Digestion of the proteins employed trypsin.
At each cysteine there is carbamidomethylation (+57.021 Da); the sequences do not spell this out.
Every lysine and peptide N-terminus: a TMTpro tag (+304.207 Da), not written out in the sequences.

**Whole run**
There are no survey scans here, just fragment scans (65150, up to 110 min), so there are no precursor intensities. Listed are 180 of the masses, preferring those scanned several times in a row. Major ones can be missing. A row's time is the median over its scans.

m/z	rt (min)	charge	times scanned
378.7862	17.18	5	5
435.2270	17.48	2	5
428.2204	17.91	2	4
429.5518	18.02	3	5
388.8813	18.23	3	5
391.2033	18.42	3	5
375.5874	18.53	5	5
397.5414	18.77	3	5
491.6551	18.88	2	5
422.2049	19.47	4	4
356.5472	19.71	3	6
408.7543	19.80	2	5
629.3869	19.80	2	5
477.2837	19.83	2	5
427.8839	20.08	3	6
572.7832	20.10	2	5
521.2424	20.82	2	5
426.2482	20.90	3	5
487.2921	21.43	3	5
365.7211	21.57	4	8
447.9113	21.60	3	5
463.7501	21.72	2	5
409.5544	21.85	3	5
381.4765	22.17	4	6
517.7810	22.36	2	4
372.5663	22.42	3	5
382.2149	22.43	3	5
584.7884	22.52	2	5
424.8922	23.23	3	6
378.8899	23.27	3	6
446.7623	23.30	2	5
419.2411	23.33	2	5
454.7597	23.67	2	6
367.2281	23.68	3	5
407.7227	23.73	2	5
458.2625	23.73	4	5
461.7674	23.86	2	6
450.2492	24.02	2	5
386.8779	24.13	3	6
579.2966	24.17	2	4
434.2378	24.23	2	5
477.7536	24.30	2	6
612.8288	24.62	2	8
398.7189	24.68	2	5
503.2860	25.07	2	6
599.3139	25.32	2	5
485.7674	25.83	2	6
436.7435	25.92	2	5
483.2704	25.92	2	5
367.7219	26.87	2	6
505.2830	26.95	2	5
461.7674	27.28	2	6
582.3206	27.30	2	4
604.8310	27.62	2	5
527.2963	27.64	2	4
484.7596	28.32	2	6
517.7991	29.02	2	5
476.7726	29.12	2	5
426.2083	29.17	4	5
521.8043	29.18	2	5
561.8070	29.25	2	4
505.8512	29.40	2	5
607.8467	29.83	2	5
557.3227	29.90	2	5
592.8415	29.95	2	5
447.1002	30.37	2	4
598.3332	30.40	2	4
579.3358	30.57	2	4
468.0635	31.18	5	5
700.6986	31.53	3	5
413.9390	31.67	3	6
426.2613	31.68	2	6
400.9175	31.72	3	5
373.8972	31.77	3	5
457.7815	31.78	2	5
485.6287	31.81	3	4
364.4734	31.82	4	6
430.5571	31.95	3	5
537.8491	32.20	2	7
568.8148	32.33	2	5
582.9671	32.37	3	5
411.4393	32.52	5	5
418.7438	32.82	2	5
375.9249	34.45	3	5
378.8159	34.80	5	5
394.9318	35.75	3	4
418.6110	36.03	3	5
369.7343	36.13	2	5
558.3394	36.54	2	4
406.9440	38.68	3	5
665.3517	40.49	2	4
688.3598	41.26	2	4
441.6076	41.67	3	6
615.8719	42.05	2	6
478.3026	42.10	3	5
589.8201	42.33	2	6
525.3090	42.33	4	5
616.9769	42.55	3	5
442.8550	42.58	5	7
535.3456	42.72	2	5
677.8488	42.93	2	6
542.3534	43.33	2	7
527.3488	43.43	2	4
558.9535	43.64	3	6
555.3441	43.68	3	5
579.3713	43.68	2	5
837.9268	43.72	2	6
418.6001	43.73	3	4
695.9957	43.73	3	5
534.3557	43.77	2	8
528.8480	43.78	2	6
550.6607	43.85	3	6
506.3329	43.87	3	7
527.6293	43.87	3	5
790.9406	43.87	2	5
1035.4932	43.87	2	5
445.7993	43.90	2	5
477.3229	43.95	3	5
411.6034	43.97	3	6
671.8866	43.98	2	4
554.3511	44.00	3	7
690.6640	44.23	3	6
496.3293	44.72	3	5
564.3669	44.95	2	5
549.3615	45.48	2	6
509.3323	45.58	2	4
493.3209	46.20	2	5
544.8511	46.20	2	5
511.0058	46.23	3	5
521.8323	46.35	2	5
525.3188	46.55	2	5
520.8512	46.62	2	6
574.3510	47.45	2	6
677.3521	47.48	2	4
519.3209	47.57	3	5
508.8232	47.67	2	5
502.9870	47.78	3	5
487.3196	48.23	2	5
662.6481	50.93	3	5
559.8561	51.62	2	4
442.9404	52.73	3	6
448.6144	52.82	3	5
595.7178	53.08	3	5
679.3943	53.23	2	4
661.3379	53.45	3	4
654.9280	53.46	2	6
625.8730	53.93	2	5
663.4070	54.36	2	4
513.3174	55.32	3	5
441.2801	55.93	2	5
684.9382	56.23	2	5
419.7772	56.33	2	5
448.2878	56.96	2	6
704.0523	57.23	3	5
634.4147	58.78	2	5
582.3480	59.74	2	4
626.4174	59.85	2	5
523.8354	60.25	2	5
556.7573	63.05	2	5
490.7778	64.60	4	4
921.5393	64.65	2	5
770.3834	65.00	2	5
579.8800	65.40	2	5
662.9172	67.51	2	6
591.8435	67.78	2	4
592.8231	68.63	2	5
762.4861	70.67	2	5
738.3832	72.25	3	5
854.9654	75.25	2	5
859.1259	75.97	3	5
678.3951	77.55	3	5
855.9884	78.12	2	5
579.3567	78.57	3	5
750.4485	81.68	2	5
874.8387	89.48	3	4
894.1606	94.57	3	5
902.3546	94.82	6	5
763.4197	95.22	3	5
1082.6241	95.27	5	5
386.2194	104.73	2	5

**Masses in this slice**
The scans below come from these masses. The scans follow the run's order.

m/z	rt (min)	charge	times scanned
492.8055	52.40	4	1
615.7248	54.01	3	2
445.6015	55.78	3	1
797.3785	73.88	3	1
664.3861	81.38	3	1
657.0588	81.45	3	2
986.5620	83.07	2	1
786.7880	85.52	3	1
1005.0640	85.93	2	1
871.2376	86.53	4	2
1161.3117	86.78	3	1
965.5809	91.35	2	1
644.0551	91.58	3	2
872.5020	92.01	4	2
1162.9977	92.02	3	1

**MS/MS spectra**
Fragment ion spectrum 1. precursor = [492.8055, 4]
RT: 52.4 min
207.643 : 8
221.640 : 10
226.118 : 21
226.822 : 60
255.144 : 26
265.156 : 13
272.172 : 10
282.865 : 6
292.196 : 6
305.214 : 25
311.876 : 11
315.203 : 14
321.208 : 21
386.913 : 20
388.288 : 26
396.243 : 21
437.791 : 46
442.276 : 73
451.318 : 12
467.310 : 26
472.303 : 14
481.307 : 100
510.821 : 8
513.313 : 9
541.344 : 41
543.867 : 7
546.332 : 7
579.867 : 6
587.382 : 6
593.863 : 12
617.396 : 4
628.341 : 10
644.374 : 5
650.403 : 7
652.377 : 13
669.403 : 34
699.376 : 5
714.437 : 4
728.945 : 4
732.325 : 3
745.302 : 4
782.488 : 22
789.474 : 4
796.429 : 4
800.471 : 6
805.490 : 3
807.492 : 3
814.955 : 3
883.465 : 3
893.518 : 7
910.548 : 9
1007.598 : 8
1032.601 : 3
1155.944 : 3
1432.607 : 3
Top hit: HSKPQLQVGLPR [very strong, 99%]
Peak annotations: y2 at 272.172, y5 at 541.344, y6 at 669.403, y7 at 782.488, y8 at 910.548, y9 at 1007.598, b1 at 442.276, b1 2+ at 221.640, b2 2+ at 265.156, b3 2+ at 481.307, b3 3+ at 321.208, b5 2+ at 593.863, b5 3+ at 396.243, b6 2+ at 650.403, b7 2+ at 714.437, y2-NH3 at 255.144, y6-NH3 at 652.377, y8-NH3 at 893.518, b3-H2O 2+ at 472.303, int(PQ) at 226.118, int(SKP) at 617.396, whole tag at 305.214

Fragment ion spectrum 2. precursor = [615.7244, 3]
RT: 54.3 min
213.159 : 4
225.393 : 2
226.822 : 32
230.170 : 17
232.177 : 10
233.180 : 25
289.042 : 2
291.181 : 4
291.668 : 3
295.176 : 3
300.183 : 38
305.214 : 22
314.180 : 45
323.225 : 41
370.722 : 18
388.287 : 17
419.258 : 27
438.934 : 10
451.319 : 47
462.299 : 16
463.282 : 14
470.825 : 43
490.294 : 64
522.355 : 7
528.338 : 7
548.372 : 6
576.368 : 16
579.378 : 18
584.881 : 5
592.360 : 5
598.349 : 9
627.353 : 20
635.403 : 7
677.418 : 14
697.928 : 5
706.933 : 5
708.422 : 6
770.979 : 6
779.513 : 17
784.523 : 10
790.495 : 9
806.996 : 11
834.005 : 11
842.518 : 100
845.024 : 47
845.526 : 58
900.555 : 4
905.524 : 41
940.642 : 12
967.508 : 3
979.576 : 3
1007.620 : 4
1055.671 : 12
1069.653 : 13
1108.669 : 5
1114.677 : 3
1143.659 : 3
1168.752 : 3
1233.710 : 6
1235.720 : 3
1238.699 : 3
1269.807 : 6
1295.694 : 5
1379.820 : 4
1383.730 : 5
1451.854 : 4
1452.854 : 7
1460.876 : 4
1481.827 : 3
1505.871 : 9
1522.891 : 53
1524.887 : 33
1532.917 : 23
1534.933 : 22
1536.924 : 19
Top hit: GTITIN[Deamidated]GKK [very strong, 99%]
Peak annotations: y1 at 451.319, y3 at 940.642, y3 2+ at 470.825, y4 at 1055.671, y4 2+ at 528.338, y5 at 1168.752, y5 2+ at 584.881, y6 at 1269.807, y6 2+ at 635.403, b2 at 463.282, b3 at 576.368, b4 at 677.418, b5 at 790.495, b6 at 905.524, b8 2+ at 697.928, a3 at 548.372, whole tag at 305.214

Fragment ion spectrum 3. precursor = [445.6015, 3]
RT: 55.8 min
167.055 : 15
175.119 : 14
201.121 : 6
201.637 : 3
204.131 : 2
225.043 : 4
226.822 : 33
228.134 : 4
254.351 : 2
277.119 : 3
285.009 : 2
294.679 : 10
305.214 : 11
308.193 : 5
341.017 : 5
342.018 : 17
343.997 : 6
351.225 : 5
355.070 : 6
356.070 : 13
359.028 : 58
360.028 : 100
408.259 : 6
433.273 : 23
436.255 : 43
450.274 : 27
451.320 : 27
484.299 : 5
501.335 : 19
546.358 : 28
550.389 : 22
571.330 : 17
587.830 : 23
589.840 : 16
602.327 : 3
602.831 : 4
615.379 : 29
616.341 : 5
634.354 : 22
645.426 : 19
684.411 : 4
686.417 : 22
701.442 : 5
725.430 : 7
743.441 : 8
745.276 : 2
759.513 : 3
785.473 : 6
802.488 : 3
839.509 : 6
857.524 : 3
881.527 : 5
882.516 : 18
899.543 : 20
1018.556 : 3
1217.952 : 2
Top hit: MPTISGLRR [very strong, 99%]
Peak annotations: y1 at 175.119, y5 2+ at 294.679, y6 at 701.442, y6 2+ at 351.225, y7 at 802.488, y8 at 899.543, y8 2+ at 450.274, b1 at 436.255, b3 at 634.354, y4-NH3 at 484.299, y5-NH3 at 571.330, y6-NH3 at 684.411, y8-H2O at 881.527, y8-NH3 at 882.516, b3-H2O at 616.341, a1 at 408.259, whole tag at 305.214

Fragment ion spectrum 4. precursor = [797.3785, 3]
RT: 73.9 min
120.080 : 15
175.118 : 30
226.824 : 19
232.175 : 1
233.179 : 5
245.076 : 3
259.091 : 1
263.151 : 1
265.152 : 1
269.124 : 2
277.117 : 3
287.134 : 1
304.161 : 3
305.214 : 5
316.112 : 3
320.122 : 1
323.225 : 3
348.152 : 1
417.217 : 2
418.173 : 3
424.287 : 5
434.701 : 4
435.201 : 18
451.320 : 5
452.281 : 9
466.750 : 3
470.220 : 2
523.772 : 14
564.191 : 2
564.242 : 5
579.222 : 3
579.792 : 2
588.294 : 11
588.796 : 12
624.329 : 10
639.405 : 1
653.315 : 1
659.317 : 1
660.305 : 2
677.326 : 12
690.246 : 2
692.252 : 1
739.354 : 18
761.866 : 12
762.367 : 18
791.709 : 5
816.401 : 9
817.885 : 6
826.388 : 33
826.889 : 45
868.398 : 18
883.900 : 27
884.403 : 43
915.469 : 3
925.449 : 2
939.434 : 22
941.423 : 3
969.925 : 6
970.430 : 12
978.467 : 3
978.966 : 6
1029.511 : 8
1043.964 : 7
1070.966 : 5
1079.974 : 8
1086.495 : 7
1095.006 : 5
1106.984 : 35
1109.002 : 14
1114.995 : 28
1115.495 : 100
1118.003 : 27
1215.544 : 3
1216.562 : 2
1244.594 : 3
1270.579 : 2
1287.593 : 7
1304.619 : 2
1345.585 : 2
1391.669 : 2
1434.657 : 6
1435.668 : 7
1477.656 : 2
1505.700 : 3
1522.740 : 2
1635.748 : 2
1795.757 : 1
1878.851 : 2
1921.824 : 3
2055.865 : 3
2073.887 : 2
Top hit: FGDDEAFEENVRLEMER [very strong, 99%]
Peak annotations: y1 at 175.118, y2 at 304.161, y3 at 435.201, y4 at 564.242, y5 at 677.326, y6 2+ at 417.217, y7 2+ at 466.750, y8 2+ at 523.772, y9 2+ at 588.294, y10 at 1304.619, y12 2+ at 761.866, y13 2+ at 826.388, y14 2+ at 883.900, y15 2+ at 941.423, y16 2+ at 969.925, b1 at 452.281, b3 at 624.329, b4 at 739.354, b5 at 868.398, b6 at 939.434, b7 at 1086.495, b8 at 1215.544, b14 2+ at 978.467, y2-NH3 at 287.134, y3-NH3 at 418.173, y5-H2O at 659.317, y5-NH3 at 660.305, y6-NH3 at 816.401, y7-NH3 at 915.469, y8-NH3 at 1029.511, y10-NH3 at 1287.593, y11-NH3 at 1434.657, y12-NH3 at 1505.700, y16-NH3 at 1921.824, a1 at 424.287, int(DE) at 245.076, int(EE) at 259.091, int(FE) at 277.117, int(DEA) at 316.112, int(EAF) at 348.152, imm(F) at 120.080, whole tag at 305.214, y9 2+ isotope at 588.796, y12 2+ isotope at 762.367, y13 2+ isotope at 826.889, y14 2+ isotope at 884.403, y16 2+ isotope at 970.430, b14 2+ isotope at 978.966, y11-NH3 isotope at 1435.668

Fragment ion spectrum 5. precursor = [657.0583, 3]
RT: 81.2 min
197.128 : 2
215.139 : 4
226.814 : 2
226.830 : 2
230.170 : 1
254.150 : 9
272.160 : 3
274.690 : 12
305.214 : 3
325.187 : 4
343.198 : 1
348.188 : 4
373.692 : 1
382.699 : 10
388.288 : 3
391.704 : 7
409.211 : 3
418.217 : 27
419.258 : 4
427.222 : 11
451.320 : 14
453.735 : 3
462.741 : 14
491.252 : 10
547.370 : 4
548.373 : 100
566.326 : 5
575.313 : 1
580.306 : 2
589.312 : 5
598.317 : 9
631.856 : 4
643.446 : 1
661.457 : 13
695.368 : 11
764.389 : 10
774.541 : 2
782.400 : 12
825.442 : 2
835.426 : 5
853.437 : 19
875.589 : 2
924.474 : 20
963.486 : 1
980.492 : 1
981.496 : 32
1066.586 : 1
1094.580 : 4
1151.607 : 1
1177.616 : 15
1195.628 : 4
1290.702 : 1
Top hit: NFESAAGLTIIPK [very strong, 99%]
Peak annotations: y1 at 451.320, y2 at 548.373, y2 2+ at 274.690, y3 at 661.457, y4 at 774.541, y5 at 875.589, b1 at 419.258, b2 at 566.326, b3 at 695.368, b4 at 782.400, b5 at 853.437, b6 at 924.474, b7 at 981.496, b8 at 1094.580, b9 at 1195.628, y3-H2O at 643.446, b4-H2O at 764.389, b5-H2O at 835.426, b7-H2O at 963.486, b9-H2O at 1177.616, b10-H2O at 1290.702, a5 at 825.442, a8 at 1066.586, int(LT-H2O) at 197.128, int(LT) at 215.139, int(GLT-H2O) at 254.150, int(GLT) at 272.160, int(AGLT) at 343.198, whole tag at 305.214

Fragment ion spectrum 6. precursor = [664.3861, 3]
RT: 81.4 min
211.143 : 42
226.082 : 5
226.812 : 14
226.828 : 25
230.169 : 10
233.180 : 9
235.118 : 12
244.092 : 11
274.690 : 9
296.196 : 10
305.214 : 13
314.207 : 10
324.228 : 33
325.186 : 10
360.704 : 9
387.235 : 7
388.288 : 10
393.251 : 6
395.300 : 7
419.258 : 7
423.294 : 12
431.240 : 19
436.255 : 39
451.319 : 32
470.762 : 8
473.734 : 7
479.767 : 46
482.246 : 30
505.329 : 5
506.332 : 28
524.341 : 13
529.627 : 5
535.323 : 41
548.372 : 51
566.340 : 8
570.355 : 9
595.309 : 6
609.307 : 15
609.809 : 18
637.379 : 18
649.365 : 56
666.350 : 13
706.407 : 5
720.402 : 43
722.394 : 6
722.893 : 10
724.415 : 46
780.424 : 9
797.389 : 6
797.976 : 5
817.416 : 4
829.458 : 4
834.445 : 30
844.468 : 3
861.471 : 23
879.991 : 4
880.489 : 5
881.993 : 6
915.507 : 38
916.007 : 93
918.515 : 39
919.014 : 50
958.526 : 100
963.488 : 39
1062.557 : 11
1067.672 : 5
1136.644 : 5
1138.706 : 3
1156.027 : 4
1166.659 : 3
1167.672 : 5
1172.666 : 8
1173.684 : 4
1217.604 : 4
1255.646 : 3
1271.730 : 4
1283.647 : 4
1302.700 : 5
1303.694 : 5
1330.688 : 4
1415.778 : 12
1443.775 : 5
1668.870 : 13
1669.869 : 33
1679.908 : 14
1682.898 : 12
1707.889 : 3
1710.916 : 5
Top hit: unidentified

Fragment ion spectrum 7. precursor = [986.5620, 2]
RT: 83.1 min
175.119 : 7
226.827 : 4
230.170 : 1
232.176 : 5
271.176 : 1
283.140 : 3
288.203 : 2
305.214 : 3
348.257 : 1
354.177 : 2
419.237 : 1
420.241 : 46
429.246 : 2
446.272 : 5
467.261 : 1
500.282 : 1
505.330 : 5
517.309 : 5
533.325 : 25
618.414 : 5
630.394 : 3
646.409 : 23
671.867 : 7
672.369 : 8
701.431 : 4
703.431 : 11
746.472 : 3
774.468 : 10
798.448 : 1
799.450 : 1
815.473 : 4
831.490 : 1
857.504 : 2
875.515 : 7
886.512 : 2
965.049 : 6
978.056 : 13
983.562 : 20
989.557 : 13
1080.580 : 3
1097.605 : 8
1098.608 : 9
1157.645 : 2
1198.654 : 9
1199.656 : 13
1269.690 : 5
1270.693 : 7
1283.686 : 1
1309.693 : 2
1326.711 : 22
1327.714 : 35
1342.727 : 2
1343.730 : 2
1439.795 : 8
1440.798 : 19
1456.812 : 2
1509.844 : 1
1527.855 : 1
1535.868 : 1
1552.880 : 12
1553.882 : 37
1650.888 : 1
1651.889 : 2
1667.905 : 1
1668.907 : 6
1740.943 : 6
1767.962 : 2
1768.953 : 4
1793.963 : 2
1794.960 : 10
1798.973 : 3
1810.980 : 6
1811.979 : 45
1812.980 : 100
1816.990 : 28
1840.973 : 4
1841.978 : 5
Top hit: DLLGATNPANALAGTLR [very strong, 99%]
Peak annotations: y1 at 175.119, y2 at 288.203, y4 at 446.272, y5 at 517.309, y6 at 630.394, y7 at 701.431, y8 at 815.473, y9 at 886.512, y10 at 983.562, y11 at 1097.605, y12 at 1198.654, y13 at 1269.690, y14 at 1326.711, y15 at 1439.795, y16 at 1552.880, b1 at 420.241, b2 at 533.325, b3 at 646.409, b4 at 703.431, b5 at 774.468, b6 at 875.515, b7 at 989.557, b9 at 1157.645, b11 at 1342.727, y2-NH3 at 271.176, y4-NH3 at 429.246, y5-NH3 at 500.282, y8-NH3 at 798.448, y11-NH3 at 1080.580, y14-NH3 at 1309.693, b6-H2O at 857.504, b15-NH3 at 1667.905, a2 at 505.330, a3 at 618.414, a5 at 746.472, precursor-NH3 2+ at 978.056, int(NPA) at 283.140, int(PANA) at 354.177, int(PANAL) at 467.261, whole tag at 305.214, y8-NH3 isotope at 799.450, y11 isotope at 1098.608, y13 isotope at 1270.693, y14 isotope at 1327.714, b11 isotope at 1343.730

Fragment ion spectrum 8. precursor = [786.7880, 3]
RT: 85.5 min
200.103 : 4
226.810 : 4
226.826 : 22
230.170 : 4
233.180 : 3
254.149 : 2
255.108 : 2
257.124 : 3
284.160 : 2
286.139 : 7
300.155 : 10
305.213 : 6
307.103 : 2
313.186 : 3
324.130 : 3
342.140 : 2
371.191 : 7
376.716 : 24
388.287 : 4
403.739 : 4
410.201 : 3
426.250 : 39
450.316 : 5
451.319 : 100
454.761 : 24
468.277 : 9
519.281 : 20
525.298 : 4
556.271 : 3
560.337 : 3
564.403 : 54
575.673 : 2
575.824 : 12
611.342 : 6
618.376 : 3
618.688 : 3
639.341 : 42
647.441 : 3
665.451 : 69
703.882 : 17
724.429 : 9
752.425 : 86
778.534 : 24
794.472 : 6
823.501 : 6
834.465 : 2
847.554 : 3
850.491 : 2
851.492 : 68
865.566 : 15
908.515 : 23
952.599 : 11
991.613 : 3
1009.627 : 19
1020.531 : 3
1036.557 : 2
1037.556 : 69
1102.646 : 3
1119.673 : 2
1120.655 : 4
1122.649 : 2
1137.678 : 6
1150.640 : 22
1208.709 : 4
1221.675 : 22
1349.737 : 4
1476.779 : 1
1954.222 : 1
Top hit: YGNLVGELAQGSSLTIK [very strong, 99%]
Peak annotations: y1 at 451.319, y2 at 564.403, y3 at 665.451, y4 at 778.534, y5 at 865.566, y6 at 952.599, y7 at 1009.627, y8 at 1137.678, y9 at 1208.709, b1 at 468.277, b2 at 525.298, b3 at 639.341, b4 at 752.425, b5 at 851.492, b6 at 908.515, b7 at 1037.556, b8 at 1150.640, b9 at 1221.675, b10 at 1349.737, y3-H2O at 647.441, y5-H2O at 847.554, y7-H2O at 991.613, y8-H2O at 1119.673, y8-NH3 at 1120.655, y8-H2O 2+ at 560.337, b5-NH3 at 834.465, b7-NH3 at 1020.531, a3 at 611.342, a4 at 724.429, a5 at 823.501, a8 at 1122.649, int(AQ) at 200.103, int(AQG) at 257.124, int(VGE) at 286.139, int(GEL) at 300.155, int(LAQ) at 313.186, int(GELA) at 371.191, whole tag at 305.213

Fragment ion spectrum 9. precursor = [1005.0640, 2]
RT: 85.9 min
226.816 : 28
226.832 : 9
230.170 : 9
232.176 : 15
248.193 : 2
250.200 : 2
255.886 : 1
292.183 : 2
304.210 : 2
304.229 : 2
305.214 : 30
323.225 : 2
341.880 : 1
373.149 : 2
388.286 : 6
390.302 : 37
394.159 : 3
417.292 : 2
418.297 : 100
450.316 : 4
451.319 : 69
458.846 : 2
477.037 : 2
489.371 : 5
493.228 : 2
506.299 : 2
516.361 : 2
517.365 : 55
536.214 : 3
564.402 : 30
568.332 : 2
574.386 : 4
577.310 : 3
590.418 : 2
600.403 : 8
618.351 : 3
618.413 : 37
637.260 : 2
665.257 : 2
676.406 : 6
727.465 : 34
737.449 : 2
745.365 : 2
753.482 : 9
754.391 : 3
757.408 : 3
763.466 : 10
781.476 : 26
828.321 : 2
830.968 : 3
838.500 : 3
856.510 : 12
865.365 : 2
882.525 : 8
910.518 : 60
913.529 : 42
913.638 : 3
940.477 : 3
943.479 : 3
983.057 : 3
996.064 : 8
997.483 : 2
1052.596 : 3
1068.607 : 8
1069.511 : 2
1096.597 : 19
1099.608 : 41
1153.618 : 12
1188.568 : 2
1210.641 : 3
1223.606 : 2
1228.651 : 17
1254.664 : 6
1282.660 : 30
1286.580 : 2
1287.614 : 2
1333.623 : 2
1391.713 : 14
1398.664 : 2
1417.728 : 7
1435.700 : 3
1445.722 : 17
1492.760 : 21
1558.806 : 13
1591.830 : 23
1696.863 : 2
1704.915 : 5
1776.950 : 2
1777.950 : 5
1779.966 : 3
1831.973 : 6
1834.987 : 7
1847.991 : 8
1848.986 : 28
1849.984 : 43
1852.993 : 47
Top hit: IVTYEWGEYLK [very strong, 99%]
Peak annotations: y1 at 451.319, y2 at 564.402, y3 at 727.465, y4 at 856.510, y5 at 913.529, y6 at 1099.608, y7 at 1228.651, y8 at 1391.713, y9 at 1492.760, y10 at 1591.830, b1 at 418.297, b2 at 517.365, b3 at 618.413, b4 at 781.476, b5 at 910.518, b6 at 1096.597, b7 at 1153.618, b8 at 1282.660, b9 at 1445.722, b10 at 1558.806, y4-H2O at 838.500, y7-H2O at 1210.641, b3-H2O at 600.403, b4-H2O at 763.466, a1 at 390.302, a2 at 489.371, a3 at 590.418, a4 at 753.482, a5 at 882.525, a6 at 1068.607, a8 at 1254.664, a9 at 1417.728, precursor-H2O 2+ at 996.064, int(EWG) at 373.149, int(TYE) at 394.159, int(VTYE) at 493.228, int(YEWG) at 536.214, whole tag at 305.214

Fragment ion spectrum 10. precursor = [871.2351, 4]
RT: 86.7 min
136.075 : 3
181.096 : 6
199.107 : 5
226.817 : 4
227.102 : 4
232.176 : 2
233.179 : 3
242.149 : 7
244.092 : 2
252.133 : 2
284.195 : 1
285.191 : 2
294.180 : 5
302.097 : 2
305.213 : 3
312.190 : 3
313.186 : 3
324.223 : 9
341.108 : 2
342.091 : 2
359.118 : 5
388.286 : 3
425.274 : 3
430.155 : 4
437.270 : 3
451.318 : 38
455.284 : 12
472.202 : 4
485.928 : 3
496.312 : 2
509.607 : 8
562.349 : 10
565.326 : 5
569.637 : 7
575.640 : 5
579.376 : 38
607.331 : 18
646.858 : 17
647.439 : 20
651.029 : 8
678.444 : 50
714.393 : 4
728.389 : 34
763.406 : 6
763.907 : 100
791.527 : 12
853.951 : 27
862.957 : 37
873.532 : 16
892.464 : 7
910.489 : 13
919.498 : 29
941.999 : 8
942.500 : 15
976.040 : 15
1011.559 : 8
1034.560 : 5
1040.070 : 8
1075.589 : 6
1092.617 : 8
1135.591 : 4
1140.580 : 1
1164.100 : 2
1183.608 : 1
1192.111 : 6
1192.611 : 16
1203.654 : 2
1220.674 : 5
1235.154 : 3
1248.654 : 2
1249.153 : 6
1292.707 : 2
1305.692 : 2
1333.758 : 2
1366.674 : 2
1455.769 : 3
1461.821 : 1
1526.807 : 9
Top hit: SLNFATSDNRPLYVIASDGGLLPEPVK [strong, 90%]
Peak annotations: y1 at 451.318, y3 at 647.439, y3 2+ at 324.223, y5 at 873.532, y5 2+ at 437.270, b8 at 1140.580, b13 2+ at 892.464, b14 2+ at 941.999, b20 2+ at 1192.111, b21 2+ at 1248.654, y20-NH3 2+ at 1220.674, imm(Y) at 136.075, whole tag at 305.213, b14 2+ isotope at 942.500, b20 2+ isotope at 1192.611
Likely interfering peptide: KGNGYYYAPTLLAGALQDDAIVQK (4+), giving y2 at 579.376, y3 at 678.444, y4 at 791.527, y7 at 1092.617, y9 at 1333.758, y11 at 1461.821

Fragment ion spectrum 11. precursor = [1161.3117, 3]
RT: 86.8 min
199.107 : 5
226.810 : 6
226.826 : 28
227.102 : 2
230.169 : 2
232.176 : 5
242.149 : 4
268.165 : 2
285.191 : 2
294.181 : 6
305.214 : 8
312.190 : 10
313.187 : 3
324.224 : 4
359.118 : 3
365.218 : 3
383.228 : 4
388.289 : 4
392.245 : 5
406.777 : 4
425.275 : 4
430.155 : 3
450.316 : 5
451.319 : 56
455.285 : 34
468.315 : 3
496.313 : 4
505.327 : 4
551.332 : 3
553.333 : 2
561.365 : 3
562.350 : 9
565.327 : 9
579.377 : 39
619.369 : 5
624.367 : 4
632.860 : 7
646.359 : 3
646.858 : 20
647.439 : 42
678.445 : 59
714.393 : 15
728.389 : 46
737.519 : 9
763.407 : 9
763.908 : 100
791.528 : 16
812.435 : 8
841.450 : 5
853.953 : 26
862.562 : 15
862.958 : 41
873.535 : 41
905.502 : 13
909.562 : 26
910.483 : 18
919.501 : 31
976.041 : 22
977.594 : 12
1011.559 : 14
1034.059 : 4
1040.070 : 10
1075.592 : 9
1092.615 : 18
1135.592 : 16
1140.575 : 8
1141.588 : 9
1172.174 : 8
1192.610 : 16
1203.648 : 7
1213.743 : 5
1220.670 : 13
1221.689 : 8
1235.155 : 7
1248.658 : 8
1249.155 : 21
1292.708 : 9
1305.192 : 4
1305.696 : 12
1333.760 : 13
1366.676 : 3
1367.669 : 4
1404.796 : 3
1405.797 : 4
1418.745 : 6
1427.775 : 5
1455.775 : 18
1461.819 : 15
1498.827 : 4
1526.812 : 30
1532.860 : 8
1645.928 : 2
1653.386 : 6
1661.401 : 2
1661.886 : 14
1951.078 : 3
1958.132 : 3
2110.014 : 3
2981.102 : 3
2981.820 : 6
The same neutral mass as scan 10, in a different charge state and at about the same time. Recurring here: scan 10's b8, b21 2+, y1, y3, y3 2+ and y5.
Top hit: SLNFATSDNRPLYVIASDGGLLPEPVK [strong, 90%]
Peak annotations: y1 at 451.319, y3 at 647.439, y3 2+ at 324.224, y5 at 873.535, y9 at 1213.743, b1 at 392.245, b2 at 505.327, b3 at 619.369, b8 at 1140.575, b16 2+ at 1034.059, b21 2+ at 1248.658, b22 2+ at 1305.192, y20-NH3 2+ at 1220.670, whole tag at 305.214, b21 2+ isotope at 1249.155, b22 2+ isotope at 1305.696
Likely interfering peptide: KGNGYYYAPTLLAGALQDDAIVQK (3+), giving y2 at 579.377, y3 at 678.445, y4 at 791.528, y5 at 862.562, y6 at 977.594, y7 at 1092.615, y9 at 1333.760, y10 at 1404.796, y11 at 1461.819, y12 at 1532.860, y13 at 1645.928

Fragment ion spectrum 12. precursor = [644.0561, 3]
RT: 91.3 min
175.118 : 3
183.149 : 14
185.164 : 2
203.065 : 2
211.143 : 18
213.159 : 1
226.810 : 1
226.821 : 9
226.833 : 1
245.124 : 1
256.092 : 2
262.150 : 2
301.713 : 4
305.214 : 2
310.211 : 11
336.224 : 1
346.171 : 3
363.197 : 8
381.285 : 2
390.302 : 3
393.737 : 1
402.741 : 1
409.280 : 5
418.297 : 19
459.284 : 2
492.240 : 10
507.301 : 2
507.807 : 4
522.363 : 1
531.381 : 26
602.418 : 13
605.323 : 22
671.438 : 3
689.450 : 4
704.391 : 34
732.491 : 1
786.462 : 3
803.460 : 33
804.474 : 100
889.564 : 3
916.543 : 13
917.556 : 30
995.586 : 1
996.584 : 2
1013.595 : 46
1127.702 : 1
Top hit: LLASDIPLVVIETSR [very strong, 99%]
Peak annotations: y1 at 175.118, y2 at 262.150, y3 at 363.197, y4 at 492.240, y5 at 605.323, y6 at 704.391, y7 at 803.460, y8 at 916.543, y9 at 1013.595, y9 2+ at 507.301, b1 at 418.297, b2 at 531.381, b3 at 602.418, b4 at 689.450, b5 at 804.474, b6 at 917.556, b8 at 1127.702, y2-NH3 at 245.124, y3-NH3 at 346.171, y9-H2O at 995.586, b4-H2O at 671.438, b5-H2O at 786.462, a1 at 390.302, a6 at 889.564, int(IP-CO) at 183.149, int(LV-CO) at 185.164, int(SD) at 203.065, int(IP) at 211.143, int(LV) at 213.159, int(PLV) at 310.211, int(PLVV) at 409.280, int(PLVVI) at 522.363, whole tag at 305.214

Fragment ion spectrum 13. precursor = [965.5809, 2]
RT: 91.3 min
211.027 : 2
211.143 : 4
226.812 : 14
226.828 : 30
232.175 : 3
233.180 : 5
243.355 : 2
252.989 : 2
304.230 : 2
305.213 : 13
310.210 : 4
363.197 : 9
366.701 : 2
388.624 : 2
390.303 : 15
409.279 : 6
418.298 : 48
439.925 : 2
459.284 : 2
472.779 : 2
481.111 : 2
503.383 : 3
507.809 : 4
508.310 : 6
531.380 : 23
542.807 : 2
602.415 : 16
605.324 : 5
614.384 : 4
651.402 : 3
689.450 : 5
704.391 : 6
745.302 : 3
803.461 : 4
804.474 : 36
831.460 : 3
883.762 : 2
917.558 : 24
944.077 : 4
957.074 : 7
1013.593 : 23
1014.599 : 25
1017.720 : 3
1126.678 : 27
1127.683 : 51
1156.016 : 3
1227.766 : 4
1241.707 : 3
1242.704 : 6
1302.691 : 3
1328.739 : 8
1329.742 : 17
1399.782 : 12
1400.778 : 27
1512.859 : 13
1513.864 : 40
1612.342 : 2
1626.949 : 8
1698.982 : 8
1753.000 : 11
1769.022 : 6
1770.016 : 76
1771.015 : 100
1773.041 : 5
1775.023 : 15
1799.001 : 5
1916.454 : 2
Same neutral mass as scan 12, in a different charge state and at about the same time. Recurring here: that scan's b4, b5, b6, y3, y5, y6, y7 and y9.
Top hit: LLASDIPLVVIETSR [very strong, 99%]
Peak annotations: y3 at 363.197, y5 at 605.324, y6 at 704.391, y7 at 803.461, y9 at 1013.593, y10 at 1126.678, y11 at 1241.707, y12 at 1328.739, y13 at 1399.782, y14 at 1512.859, b1 at 418.298, b2 at 531.380, b3 at 602.415, b4 at 689.450, b5 at 804.474, b6 at 917.558, a1 at 390.303, a2 at 503.383, precursor-NH3 2+ at 957.074, int(IP) at 211.143, int(PLV) at 310.210, int(PLVV) at 409.279, int(PLVVIE) at 651.402, whole tag at 305.213, y9 isotope at 1014.599

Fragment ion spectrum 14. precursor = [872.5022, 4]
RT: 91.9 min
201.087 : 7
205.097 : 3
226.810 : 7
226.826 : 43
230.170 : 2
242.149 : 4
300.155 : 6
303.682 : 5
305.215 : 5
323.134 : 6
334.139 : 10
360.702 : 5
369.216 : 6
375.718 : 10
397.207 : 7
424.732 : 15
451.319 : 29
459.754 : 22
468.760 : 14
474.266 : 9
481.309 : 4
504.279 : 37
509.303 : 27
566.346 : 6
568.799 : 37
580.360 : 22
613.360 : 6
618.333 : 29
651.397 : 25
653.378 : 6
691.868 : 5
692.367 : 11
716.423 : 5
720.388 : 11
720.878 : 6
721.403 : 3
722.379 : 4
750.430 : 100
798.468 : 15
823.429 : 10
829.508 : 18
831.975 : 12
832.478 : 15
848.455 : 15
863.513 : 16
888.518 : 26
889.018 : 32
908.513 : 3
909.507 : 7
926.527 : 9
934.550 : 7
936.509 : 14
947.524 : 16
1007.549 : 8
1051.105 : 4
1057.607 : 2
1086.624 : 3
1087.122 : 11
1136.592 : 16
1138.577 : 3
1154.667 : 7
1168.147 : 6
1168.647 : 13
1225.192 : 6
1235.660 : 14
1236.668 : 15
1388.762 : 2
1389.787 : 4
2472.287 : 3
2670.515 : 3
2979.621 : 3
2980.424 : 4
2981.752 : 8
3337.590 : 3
Top hit: GFPNQVPADKIPVEAYILQFAEK [very strong, 99%]
Peak annotations: y1 at 451.319, y2 at 580.360, y3 at 651.397, y4 at 798.468, y5 at 926.527, b2 at 509.303, b5 at 848.455, b6 at 947.524, b10 2+ at 831.975, b11 2+ at 888.518, b14 2+ at 1051.105, b15 2+ at 1086.624, b16 2+ at 1168.147, y5-H2O at 908.513, a2 at 481.309, int(VEA) at 300.155, int(PVEA) at 397.207, int(PADK) at 716.423, int(PADKI) at 829.508, whole tag at 305.215, b10 2+ isotope at 832.478, b11 2+ isotope at 889.018, b16 2+ isotope at 1168.647
Likely interfering peptide: MTQGTLAEVFGELALPSDK (3+), giving y2 at 566.346, y3 at 653.378, b4 at 722.379, y4 at 750.430, b5 at 823.429, y5 at 863.513, y6 at 934.550, b6 at 936.509, b7 at 1007.549, b8 at 1136.592, b9 at 1235.660

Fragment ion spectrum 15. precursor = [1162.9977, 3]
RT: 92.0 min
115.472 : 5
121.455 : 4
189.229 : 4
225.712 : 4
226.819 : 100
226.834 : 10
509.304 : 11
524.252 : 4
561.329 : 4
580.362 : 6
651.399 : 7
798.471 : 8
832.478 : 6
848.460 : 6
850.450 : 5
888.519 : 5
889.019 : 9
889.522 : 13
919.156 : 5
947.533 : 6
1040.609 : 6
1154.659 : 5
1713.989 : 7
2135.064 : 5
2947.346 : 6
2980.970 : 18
The same neutral mass as scan 14, at another charge and at about the same time. Shared peaks include scan 14's b2, b5, b6, b11 2+, y2, y3 and y4.
Top hit: GFPNQVPADKIPVEAYILQFAEK [strong, 90%]
Peak annotations: y2 at 580.362, y3 at 651.399, y4 at 798.471, b2 at 509.304, b5 at 848.460, b6 at 947.533, b11 2+ at 888.519, b11 2+ isotope at 889.019, b11 2+ 2nd isotope at 889.522

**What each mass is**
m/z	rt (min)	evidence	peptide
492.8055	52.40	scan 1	HSKPQLQVGLPR
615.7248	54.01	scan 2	GTITIN[Deamidated]GKK
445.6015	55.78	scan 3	MPTISGLRR
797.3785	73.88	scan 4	FGDDEAFEENVRLEMER
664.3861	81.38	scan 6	unlabelled
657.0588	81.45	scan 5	NFESAAGLTIIPK
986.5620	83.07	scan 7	DLLGATNPANALAGTLR
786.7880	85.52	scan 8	YGNLVGELAQGSSLTIK
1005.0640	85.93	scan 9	IVTYEWGEYLK
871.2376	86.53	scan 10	SLNFATSDNRPLYVIASDGGLLPEPVK
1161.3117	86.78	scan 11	SLNFATSDNRPLYVIASDGGLLPEPVK
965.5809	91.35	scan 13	LLASDIPLVVIETSR
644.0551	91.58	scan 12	LLASDIPLVVIETSR
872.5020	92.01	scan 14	GFPNQVPADKIPVEAYILQFAEK
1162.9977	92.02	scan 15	GFPNQVPADKIPVEAYILQFAEK